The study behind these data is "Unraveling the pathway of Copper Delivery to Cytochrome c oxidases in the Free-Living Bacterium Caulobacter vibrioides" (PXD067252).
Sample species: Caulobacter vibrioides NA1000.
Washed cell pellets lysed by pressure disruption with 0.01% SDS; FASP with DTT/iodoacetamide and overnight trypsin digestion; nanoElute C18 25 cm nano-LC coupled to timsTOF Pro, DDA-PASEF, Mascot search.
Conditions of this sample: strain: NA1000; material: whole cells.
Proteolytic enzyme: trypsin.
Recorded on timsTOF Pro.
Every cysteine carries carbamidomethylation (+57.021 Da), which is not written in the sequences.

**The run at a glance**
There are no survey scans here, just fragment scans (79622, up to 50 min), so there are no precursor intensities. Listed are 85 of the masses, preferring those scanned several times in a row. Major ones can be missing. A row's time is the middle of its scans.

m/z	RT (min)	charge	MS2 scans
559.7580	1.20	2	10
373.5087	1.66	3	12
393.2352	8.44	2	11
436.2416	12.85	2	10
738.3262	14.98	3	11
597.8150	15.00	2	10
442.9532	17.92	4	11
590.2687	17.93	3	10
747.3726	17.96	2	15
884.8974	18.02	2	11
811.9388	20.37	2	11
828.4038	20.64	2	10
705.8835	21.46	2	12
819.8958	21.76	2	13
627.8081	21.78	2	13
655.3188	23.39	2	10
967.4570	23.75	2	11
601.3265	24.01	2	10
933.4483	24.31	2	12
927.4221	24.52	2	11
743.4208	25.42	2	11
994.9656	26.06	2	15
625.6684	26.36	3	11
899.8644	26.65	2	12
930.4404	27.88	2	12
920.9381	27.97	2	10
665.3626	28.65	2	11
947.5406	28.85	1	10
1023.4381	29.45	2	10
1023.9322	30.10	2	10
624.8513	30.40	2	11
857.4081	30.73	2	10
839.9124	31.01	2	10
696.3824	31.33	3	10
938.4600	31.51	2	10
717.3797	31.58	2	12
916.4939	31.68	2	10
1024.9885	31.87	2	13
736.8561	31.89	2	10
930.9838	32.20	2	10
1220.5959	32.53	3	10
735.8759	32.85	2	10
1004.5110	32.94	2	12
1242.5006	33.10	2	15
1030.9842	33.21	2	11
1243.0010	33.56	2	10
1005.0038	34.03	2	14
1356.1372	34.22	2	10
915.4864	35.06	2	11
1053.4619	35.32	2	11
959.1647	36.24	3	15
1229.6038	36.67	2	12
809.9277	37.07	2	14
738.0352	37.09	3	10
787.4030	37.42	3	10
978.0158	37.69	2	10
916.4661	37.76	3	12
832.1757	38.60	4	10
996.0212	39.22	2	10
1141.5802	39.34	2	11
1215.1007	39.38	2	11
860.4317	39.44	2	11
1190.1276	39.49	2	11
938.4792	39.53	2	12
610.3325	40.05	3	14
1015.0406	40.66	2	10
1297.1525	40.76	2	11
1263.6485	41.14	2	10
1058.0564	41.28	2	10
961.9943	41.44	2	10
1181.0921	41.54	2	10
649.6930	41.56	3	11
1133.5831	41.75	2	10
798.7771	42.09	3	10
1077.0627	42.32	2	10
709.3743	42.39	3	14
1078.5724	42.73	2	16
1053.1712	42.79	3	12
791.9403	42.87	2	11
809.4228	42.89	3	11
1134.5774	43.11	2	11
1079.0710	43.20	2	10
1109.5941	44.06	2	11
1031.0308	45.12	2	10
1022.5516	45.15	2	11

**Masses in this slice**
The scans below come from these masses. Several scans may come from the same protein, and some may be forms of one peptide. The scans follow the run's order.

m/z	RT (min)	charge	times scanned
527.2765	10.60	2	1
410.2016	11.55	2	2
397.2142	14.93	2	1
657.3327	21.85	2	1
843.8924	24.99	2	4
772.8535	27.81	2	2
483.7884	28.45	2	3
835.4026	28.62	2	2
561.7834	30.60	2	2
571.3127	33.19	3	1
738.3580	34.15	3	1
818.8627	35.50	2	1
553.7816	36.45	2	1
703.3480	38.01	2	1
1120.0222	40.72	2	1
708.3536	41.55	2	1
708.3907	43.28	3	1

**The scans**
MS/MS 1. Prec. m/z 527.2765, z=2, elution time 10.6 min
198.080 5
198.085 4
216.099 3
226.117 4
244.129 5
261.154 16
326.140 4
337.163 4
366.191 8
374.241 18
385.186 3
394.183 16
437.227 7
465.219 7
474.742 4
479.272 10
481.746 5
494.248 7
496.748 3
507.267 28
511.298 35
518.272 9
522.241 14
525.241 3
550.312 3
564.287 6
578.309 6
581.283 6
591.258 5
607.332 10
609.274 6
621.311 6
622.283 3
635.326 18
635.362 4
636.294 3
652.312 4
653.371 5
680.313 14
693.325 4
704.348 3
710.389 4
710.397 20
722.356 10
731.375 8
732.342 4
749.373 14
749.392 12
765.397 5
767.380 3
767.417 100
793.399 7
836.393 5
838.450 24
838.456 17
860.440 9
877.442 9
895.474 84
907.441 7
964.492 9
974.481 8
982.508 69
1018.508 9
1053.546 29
Call: unknown

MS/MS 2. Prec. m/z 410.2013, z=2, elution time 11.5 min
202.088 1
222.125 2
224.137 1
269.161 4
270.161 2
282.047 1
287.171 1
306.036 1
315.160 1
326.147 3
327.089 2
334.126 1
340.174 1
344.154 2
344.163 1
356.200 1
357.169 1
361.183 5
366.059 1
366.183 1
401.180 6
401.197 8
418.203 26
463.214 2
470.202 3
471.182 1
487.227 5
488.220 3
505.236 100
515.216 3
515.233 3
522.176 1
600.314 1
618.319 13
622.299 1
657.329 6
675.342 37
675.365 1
Call: GSGLSGGER
Confidence: firm, 99%
Other contenders: nothing close
Source protein: ABC transporter, ATP-binding protein cydD (cydD, A0A0H3C5L2)
Assigned peaks: 361.183 y3 | 418.203 y4 | 505.236 y5 | 618.319 y6 | 675.342 y7 | 344.154 y3-NH3 | 401.180 y4-NH3 | 487.227 y5-H2O | 600.314 y6-H2O | 657.329 y7-H2O | 401.197 precursor-H2O(2+)

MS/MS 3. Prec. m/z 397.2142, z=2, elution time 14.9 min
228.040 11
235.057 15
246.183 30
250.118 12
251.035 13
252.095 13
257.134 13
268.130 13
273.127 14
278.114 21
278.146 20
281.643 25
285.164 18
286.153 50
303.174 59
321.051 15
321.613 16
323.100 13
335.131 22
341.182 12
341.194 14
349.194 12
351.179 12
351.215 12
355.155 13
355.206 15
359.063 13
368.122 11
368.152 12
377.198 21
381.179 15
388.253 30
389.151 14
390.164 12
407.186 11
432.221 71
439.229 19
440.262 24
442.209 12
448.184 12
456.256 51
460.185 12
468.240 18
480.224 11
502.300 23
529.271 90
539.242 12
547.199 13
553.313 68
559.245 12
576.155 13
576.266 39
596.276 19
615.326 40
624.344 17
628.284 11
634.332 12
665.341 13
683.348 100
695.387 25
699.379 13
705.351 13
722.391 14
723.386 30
Call: AGYNAAVK
Confidence: good, 90%
Other contenders: nothing close
Source protein: Pyridine nucleotide-disulfide oxidoreductase (CCNA_01598, A0A0H3C8H6)
Assigned peaks: 246.183 y2 | 388.253 y4 | 502.300 y5 | 722.391 y7 | 705.351 y7-NH3 | 389.151 b4-NH3 | 460.185 b5-NH3

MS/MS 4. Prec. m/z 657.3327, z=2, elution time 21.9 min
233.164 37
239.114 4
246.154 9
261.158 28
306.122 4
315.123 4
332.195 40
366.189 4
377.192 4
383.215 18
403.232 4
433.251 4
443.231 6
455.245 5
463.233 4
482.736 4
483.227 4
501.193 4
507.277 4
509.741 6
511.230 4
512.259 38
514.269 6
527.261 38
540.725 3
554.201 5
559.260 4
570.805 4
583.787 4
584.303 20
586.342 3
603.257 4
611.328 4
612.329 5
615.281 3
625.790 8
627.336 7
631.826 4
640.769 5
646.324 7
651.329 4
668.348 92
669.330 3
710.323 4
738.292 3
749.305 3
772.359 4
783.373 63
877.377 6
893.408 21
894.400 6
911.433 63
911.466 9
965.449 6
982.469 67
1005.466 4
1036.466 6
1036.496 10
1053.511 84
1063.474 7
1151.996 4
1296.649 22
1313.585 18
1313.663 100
Call: FLAAQDGVEHAR
Confidence: firm, 99%
Other contenders: nothing close
Source protein: Dihydropteroate synthase (CCNA_03332, A0A0H3CCU6)
Assigned peaks: 246.154 y2 | 383.215 y3 | 512.259 y4 | 611.328 y5 | 668.348 y6 | 783.373 y7 | 911.433 y8 | 982.469 y9 | 1053.511 y10 | 527.261 y10(2+) | 261.158 b2 | 332.195 b3 | 403.232 b4 | 646.324 b6 | 366.189 y3-NH3 | 651.329 y6-NH3 | 893.408 y8-H2O | 894.400 y8-NH3 | 965.449 y9-NH3 | 482.736 y9-H2O(2+) | 483.227 y9-NH3(2+) | 1036.466 y10-NH3 | 514.269 b5-NH3 | 233.164 a2 | 1313.663 precursor

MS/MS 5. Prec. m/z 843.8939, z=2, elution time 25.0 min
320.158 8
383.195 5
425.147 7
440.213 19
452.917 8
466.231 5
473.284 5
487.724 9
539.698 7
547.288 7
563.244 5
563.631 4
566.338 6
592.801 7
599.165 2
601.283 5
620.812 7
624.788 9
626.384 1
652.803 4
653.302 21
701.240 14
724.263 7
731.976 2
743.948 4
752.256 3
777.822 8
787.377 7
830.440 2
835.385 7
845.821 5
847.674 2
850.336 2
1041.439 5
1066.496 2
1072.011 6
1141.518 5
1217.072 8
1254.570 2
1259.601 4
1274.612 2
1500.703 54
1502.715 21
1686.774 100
Call: GEPVGPN[Deamidated]GGQM[Oxidation]VISGDR
Confidence: speculative, 25%
Other contenders: nothing close
Source protein: Histidinol-phosphatase (CCNA_02335, A0A0H3CA67), if the peptide is right
Assigned peaks: 547.288 y5 | 652.803 y13(2+) | 1500.703 y15 | 383.195 b4 | 440.213 b5 | 1041.439 b11 | 835.385 precursor-NH3(2+) | 466.231 int(PVGPN[Deamidated])

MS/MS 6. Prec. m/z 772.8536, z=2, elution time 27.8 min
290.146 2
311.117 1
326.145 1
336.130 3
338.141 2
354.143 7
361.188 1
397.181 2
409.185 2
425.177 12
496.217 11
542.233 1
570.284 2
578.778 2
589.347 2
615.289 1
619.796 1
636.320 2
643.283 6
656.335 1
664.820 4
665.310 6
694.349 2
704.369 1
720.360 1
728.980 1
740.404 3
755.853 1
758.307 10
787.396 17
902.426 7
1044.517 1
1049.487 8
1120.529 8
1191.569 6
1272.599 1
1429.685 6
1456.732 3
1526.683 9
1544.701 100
Call: DTHAAFDPVTEADR
Confidence: firm, 99%
Other contenders: nothing close
Source protein: Histidinol-phosphatase (CCNA_02335, A0A0H3CA67)
Assigned peaks: 290.146 y2 | 361.188 y3 | 787.396 y7 | 902.426 y8 | 1049.487 y9 | 1120.529 y10 | 1191.569 y11 | 664.820 y12(2+) | 1429.685 y13 | 354.143 b3 | 425.177 b4 | 496.217 b5 | 643.283 b6 | 758.307 b7 | 336.130 b3-H2O | 326.145 a3 | 397.181 a4 | 615.289 a6 | 1544.701 precursor

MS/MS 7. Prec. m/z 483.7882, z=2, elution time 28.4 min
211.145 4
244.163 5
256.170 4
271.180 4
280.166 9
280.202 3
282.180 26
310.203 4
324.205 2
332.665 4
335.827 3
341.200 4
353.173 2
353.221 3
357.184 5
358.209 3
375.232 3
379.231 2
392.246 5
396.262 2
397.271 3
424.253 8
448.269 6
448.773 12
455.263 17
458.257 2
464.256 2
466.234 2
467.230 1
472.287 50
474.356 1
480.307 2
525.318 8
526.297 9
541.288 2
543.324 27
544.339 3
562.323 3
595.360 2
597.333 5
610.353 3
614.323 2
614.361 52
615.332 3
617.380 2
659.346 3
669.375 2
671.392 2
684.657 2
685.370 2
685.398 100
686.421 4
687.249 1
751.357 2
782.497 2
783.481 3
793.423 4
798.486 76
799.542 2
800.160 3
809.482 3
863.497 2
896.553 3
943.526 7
Call: APLAAAPSLR
Confidence: firm, 99%
Other contenders: nothing close
Source protein: ABC transporter, ATP-binding protein cydD (cydD, A0A0H3C5L2)
Assigned peaks: 375.232 y3 | 472.287 y4 | 543.324 y5 | 614.361 y6 | 685.398 y7 | 798.486 y8 | 448.269 y9(2+) | 282.180 b3 | 353.221 b4 | 424.253 b5 | 271.180 y2-NH3 | 358.209 y3-NH3 | 455.263 y4-NH3 | 525.318 y5-H2O | 526.297 y5-NH3 | 597.333 y6-NH3 | 396.262 a5 | 211.145 int(PL)

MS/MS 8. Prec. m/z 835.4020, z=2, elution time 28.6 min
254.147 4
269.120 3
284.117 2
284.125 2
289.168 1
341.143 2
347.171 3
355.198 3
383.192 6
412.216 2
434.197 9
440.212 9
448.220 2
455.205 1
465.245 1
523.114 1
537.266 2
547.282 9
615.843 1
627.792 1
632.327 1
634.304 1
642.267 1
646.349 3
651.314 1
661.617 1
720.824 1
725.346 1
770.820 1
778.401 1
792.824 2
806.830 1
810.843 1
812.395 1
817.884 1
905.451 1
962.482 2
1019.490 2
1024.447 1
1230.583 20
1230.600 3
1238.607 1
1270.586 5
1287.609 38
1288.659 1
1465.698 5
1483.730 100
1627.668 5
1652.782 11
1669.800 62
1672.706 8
Call: GEPVGPNGGQMVISGDR
Confidence: firm, 99%
Other contenders: nothing close
Source protein: Histidinol-phosphatase (CCNA_02335, A0A0H3CA67)
Assigned peaks: 347.171 y3 | 434.197 y4 | 547.282 y5 | 646.349 y6 | 905.451 y8 | 962.482 y9 | 1019.490 y10 | 1230.583 y12 | 1287.609 y13 | 1483.730 y15 | 284.125 b3 | 383.192 b4 | 440.212 b5 | 537.266 b6 | 651.314 b7 | 1024.447 b11 | 1270.586 y13-NH3 | 1465.698 y15-H2O | 355.198 a4 | 412.216 a5 | 1669.800 precursor | 465.245 int(PVGPN)

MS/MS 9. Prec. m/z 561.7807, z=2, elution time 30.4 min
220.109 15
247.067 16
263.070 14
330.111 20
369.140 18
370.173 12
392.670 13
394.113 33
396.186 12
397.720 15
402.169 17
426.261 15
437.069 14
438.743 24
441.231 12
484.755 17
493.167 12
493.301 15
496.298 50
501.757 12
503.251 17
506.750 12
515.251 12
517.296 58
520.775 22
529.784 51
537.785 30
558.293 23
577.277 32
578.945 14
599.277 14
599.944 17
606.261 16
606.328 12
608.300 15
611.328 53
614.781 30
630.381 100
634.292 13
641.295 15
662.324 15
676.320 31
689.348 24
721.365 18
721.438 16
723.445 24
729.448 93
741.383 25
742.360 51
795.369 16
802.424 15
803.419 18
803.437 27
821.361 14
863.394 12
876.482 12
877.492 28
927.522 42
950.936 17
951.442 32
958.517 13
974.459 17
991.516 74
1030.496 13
Call: MDM[Oxidation]VIEAGLK
Confidence: firm, 98%
Other contenders: nothing close
Source protein: Histidinol-phosphatase (CCNA_02335, A0A0H3CA67)
Assigned peaks: 517.296 y5 | 630.381 y6 | 729.448 y7 | 876.482 y8 | 438.743 y8(2+) | 991.516 y9 | 394.113 b3 | 606.261 b5 | 330.111 b3-CH4SO

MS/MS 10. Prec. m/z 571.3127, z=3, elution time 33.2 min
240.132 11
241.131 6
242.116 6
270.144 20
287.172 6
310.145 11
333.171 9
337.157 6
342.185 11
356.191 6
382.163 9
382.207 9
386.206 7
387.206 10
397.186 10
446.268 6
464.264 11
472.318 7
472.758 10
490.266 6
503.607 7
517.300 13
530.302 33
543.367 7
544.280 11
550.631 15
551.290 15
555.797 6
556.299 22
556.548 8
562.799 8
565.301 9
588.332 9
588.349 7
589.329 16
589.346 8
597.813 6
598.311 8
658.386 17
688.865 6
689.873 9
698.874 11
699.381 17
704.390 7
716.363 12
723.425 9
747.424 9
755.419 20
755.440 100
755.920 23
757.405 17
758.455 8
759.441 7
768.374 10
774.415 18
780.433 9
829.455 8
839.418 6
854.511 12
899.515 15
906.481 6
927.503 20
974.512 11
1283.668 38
Call: TTLIATHSEAVAALADK
Confidence: firm, 99%
Other contenders: nothing close
Source protein: ABC transporter, ATP-binding protein cydD (cydD, A0A0H3C5L2)
Assigned peaks: 333.171 y3 | 446.268 y4 | 517.300 y5 | 588.332 y6 | 758.455 y8 | 974.512 y10 | 556.299 y11(2+) | 1283.668 y13 | 698.874 y14(2+) | 755.419 y15(2+) | 562.799 b11(2+) | 598.311 b12(2+) | 597.813 y12-H2O(2+) | 689.873 y14-H2O(2+) | 774.415 b16-H2O(2+) | 565.301 precursor-H2O(3+) | 397.186 int(ATHS) | 699.381 y14(2+)+i | 755.920 y15(2+)+i
Apparently also in the isolation window: AGSAVPDAILAR (2+), giving 386.206 b5 | 658.386 y6 | 755.440 y7 | 854.511 y8

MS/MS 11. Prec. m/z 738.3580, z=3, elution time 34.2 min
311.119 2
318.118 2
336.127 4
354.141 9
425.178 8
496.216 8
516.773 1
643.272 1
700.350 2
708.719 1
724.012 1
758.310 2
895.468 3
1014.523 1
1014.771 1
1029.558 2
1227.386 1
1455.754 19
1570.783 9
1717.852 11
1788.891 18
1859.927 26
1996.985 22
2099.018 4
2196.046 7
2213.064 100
Compared with scan 6, the neutral mass is about 668.36 Da heavier. Recurring here: scan 6's b3, b4, b5 and b7. Shifted by that mass: that scan's y7 to 1455.754 (y14 here), y8 to 1570.783 (y15 here), y9 to 1717.852 (y16 here), y10 to 1788.891 (y17 here), y11 to 1859.927 (y18 here).
Call: DTHAAFDPVTEADRGAEAAIR
Confidence: good, 90%
Other contenders: nothing close
Source protein: Histidinol-phosphatase (CCNA_02335, A0A0H3CA67)
Assigned peaks: 1455.754 y14 | 1570.783 y15 | 1717.852 y16 | 1788.891 y17 | 1859.927 y18 | 1996.985 y19 | 354.141 b3 | 425.178 b4 | 496.216 b5 | 758.310 b7 | 336.127 b3-H2O | 2213.064 precursor

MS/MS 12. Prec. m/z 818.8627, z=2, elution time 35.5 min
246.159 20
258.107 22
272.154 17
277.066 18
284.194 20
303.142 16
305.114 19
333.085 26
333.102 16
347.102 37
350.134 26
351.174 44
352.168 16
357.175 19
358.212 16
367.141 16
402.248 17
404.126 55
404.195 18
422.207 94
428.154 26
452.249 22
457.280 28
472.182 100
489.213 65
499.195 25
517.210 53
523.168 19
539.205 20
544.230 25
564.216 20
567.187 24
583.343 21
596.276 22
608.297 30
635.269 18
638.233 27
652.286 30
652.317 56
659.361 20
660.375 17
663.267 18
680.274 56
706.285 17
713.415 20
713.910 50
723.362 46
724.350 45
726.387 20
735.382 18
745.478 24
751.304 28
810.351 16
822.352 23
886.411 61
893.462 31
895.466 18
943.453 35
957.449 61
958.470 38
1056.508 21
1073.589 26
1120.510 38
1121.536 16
Call: LGCDAYAYAMVAM[Oxidation]GK
Confidence: firm, 98%
Other contenders: nothing close
Source protein: Histidinol-phosphatase (CCNA_02335, A0A0H3CA67)
Assigned peaks: 351.174 y3 | 422.207 y4 | 652.317 y6 | 723.362 y7 | 886.411 y8 | 957.449 y9 | 1120.510 y10 | 596.276 y11(2+) | 517.210 b5 | 680.274 b6 | 751.304 b7 | 358.212 y4-CH4SO | 404.195 y4-H2O | 457.280 y5-CH4SO | 428.154 b4-H2O | 499.195 b5-H2O | 489.213 a5 | 810.351 precursor-NH3(2+) | 333.085 int(GCD) | 347.102 int(CDA) | 350.134 int(DAY) | 404.126 int(GCDA)

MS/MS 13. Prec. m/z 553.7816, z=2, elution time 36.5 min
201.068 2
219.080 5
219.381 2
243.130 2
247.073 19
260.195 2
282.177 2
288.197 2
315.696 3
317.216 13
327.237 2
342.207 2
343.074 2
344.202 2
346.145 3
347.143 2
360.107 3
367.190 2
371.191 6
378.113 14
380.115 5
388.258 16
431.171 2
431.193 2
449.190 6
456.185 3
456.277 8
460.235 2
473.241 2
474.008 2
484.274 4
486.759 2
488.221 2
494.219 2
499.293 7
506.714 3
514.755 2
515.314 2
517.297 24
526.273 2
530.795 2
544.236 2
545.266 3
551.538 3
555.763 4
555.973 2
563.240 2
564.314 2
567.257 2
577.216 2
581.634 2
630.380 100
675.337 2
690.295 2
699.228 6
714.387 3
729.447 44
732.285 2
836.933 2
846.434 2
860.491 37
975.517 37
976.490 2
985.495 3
Against scan 9, the neutral mass is about 16.00 Da lighter. The peaks in common include that scan's y5, y6 and y7. Shifted by that mass: scan 9's b3 to 378.113, y8 to 860.491, y9 to 975.517.
Call: MDMVIEAGLK
Confidence: firm, 99%
Other contenders: nothing close
Source protein: Histidinol-phosphatase (CCNA_02335, A0A0H3CA67)
Assigned peaks: 260.195 y2 | 317.216 y3 | 388.258 y4 | 517.297 y5 | 630.380 y6 | 315.696 y6(2+) | 729.447 y7 | 860.491 y8 | 975.517 y9 | 247.073 b2 | 378.113 b3 | 499.293 y5-H2O | 360.107 b3-H2O | 219.080 a2 | 545.266 precursor-NH3(2+) | 344.202 int(MVI) | 346.145 int(DMV) | 371.191 int(IEAG) | 473.241 int(MVIE)

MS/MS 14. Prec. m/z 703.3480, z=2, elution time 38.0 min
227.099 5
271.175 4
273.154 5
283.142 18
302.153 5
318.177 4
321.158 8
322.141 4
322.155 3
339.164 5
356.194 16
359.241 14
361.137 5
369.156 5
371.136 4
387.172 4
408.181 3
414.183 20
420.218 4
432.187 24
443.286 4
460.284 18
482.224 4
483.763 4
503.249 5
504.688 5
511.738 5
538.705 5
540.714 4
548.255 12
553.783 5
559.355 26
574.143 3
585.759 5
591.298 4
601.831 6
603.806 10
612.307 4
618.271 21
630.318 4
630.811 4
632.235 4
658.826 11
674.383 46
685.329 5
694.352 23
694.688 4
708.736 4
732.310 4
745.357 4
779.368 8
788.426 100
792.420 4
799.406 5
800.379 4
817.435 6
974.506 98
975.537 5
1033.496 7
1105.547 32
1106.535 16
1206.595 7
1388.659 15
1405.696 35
Call: AGATMWNDVTALR
Confidence: firm, 99%
Other contenders: nothing close
Source protein: Dihydropteroate synthase (CCNA_03332, A0A0H3CCU6)
Assigned peaks: 359.241 y3 | 460.284 y4 | 559.355 y5 | 674.383 y6 | 788.426 y7 | 974.506 y8 | 1105.547 y9 | 1206.595 y10 | 603.806 y10(2+) | 432.187 b5 | 618.271 b6 | 732.310 b7 | 271.175 y2-NH3 | 630.318 y11-H2O(2+) | 630.811 y11-NH3(2+) | 658.826 y12-H2O(2+) | 283.142 b4-H2O | 414.183 b5-H2O | 694.352 precursor-H2O(2+) | 1405.696 precursor

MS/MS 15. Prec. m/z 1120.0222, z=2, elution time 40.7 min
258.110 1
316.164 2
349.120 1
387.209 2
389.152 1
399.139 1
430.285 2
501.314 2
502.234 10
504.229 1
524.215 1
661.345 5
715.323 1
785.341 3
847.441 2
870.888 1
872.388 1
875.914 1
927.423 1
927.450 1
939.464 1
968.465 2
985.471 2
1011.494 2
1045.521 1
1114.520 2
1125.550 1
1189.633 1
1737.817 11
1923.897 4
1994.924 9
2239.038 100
Call: LMAADPDASLEDYSVCALAAR
Confidence: firm, 99%
Other contenders: nothing close
Source protein: Pyridine nucleotide-disulfide oxidoreductase (CCNA_01598, A0A0H3C8H6)
Assigned peaks: 430.285 y4 | 501.314 y5 | 661.345 y6 | 847.441 y8 | 1125.550 y10 | 1737.817 y16 | 1923.897 y18 | 1994.924 y19 | 316.164 b3 | 387.209 b4 | 502.234 b5 | 785.341 b8 | 872.388 b9 | 985.471 b10 | 1114.520 b11 | 2239.038 precursor | 258.110 int(AAD) | 389.152 int(MAAD)

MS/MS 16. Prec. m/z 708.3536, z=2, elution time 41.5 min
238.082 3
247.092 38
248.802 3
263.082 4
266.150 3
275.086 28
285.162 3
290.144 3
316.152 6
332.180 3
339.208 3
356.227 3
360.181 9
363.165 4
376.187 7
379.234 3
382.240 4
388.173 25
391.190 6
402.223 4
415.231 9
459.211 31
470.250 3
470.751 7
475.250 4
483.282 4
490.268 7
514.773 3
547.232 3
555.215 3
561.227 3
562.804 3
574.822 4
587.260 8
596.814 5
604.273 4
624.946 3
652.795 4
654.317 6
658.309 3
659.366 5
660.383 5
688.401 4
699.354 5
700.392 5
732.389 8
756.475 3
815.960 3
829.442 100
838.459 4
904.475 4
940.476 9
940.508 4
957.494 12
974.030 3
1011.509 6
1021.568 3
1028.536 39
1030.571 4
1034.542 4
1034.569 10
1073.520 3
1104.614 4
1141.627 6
Call: no confident match

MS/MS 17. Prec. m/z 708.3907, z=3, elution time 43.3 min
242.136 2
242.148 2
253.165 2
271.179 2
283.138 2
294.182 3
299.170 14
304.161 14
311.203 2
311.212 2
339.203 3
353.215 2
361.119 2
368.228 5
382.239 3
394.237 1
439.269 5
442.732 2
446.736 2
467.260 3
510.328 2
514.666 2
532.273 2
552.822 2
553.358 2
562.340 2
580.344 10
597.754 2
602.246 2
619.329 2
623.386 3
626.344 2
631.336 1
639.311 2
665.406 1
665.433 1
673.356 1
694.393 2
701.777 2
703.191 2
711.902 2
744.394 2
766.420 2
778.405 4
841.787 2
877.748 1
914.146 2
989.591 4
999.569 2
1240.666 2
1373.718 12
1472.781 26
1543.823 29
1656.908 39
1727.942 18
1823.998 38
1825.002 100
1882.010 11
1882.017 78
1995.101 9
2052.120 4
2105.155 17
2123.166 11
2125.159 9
Call: AGLGPALAVRPGGLDFVLDER
Confidence: firm, 99%
Other contenders: nothing close
Source protein: ABC transporter, ATP-binding protein cydD (cydD, A0A0H3C5L2)
Assigned peaks: 304.161 y2 | 532.273 y4 | 631.336 y5 | 778.405 y6 | 1373.718 y12 | 1472.781 y13 | 1543.823 y14 | 1656.908 y15 | 1727.942 y16 | 1825.002 y17 | 1882.017 y18 | 1995.101 y19 | 2052.120 y20 | 242.148 b3 | 299.170 b4 | 467.260 b6 | 580.344 b7 | 562.340 b7-H2O | 439.269 a6 | 2123.166 precursor | 339.203 int(LGPA)

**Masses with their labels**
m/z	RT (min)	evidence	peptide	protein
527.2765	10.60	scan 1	unassigned	-
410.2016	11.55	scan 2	GSGLSGGER	cydD
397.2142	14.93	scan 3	AGYNAAVK	Pyridine nucleotide-disulfide oxidoreductase (A0A0H3C8H6)
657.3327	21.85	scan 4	FLAAQDGVEHAR	Dihydropteroate synthase (A0A0H3CCU6)
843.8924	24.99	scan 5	GEPVGPN[Deamidated]GGQM[Oxidation]VISGDR (only a guess)	Histidinol-phosphatase (A0A0H3CA67), if the peptide is right
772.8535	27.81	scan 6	DTHAAFDPVTEADR	Histidinol-phosphatase (A0A0H3CA67)
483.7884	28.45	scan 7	APLAAAPSLR	cydD
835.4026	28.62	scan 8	GEPVGPNGGQMVISGDR	Histidinol-phosphatase (A0A0H3CA67)
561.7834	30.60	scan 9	MDM[Oxidation]VIEAGLK	Histidinol-phosphatase (A0A0H3CA67)
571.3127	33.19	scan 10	TTLIATHSEAVAALADK	cydD
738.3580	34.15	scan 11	DTHAAFDPVTEADRGAEAAIR	Histidinol-phosphatase (A0A0H3CA67)
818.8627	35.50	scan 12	LGCDAYAYAMVAM[Oxidation]GK	Histidinol-phosphatase (A0A0H3CA67)
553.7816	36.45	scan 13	MDMVIEAGLK	Histidinol-phosphatase (A0A0H3CA67)
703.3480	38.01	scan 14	AGATMWNDVTALR	Dihydropteroate synthase (A0A0H3CCU6)
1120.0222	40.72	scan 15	LMAADPDASLEDYSVCALAAR	Pyridine nucleotide-disulfide oxidoreductase (A0A0H3C8H6)
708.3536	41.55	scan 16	unassigned	-
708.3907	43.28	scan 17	AGLGPALAVRPGGLDFVLDER	cydD

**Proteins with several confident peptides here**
- Scans 2, 7, 10 and 17: 4 peptides of ABC transporter, ATP-binding protein cydD (cydD, A0A0H3C5L2). These scans cover residues 335-344, 452-481 and 526-542 of its 546 residues.
- Scans 3 and 15: 2 peptides of Pyridine nucleotide-disulfide oxidoreductase (CCNA_01598, A0A0H3C8H6). These scans cover residues 116-136 and 371-378 of its 503 residues.
- Scans 4 and 14: 2 peptides of Dihydropteroate synthase (CCNA_03332, A0A0H3CCU6). These scans cover residues 26-37 and 101-113 of its 274 residues.
- Scans 6, 8, 9, 11, 12 and 13: 5 peptides of Histidinol-phosphatase (CCNA_02335, A0A0H3CA67). These scans cover residues 48-68, 200-224 and 247-263 of its 278 residues. Scan 5 may belong here too.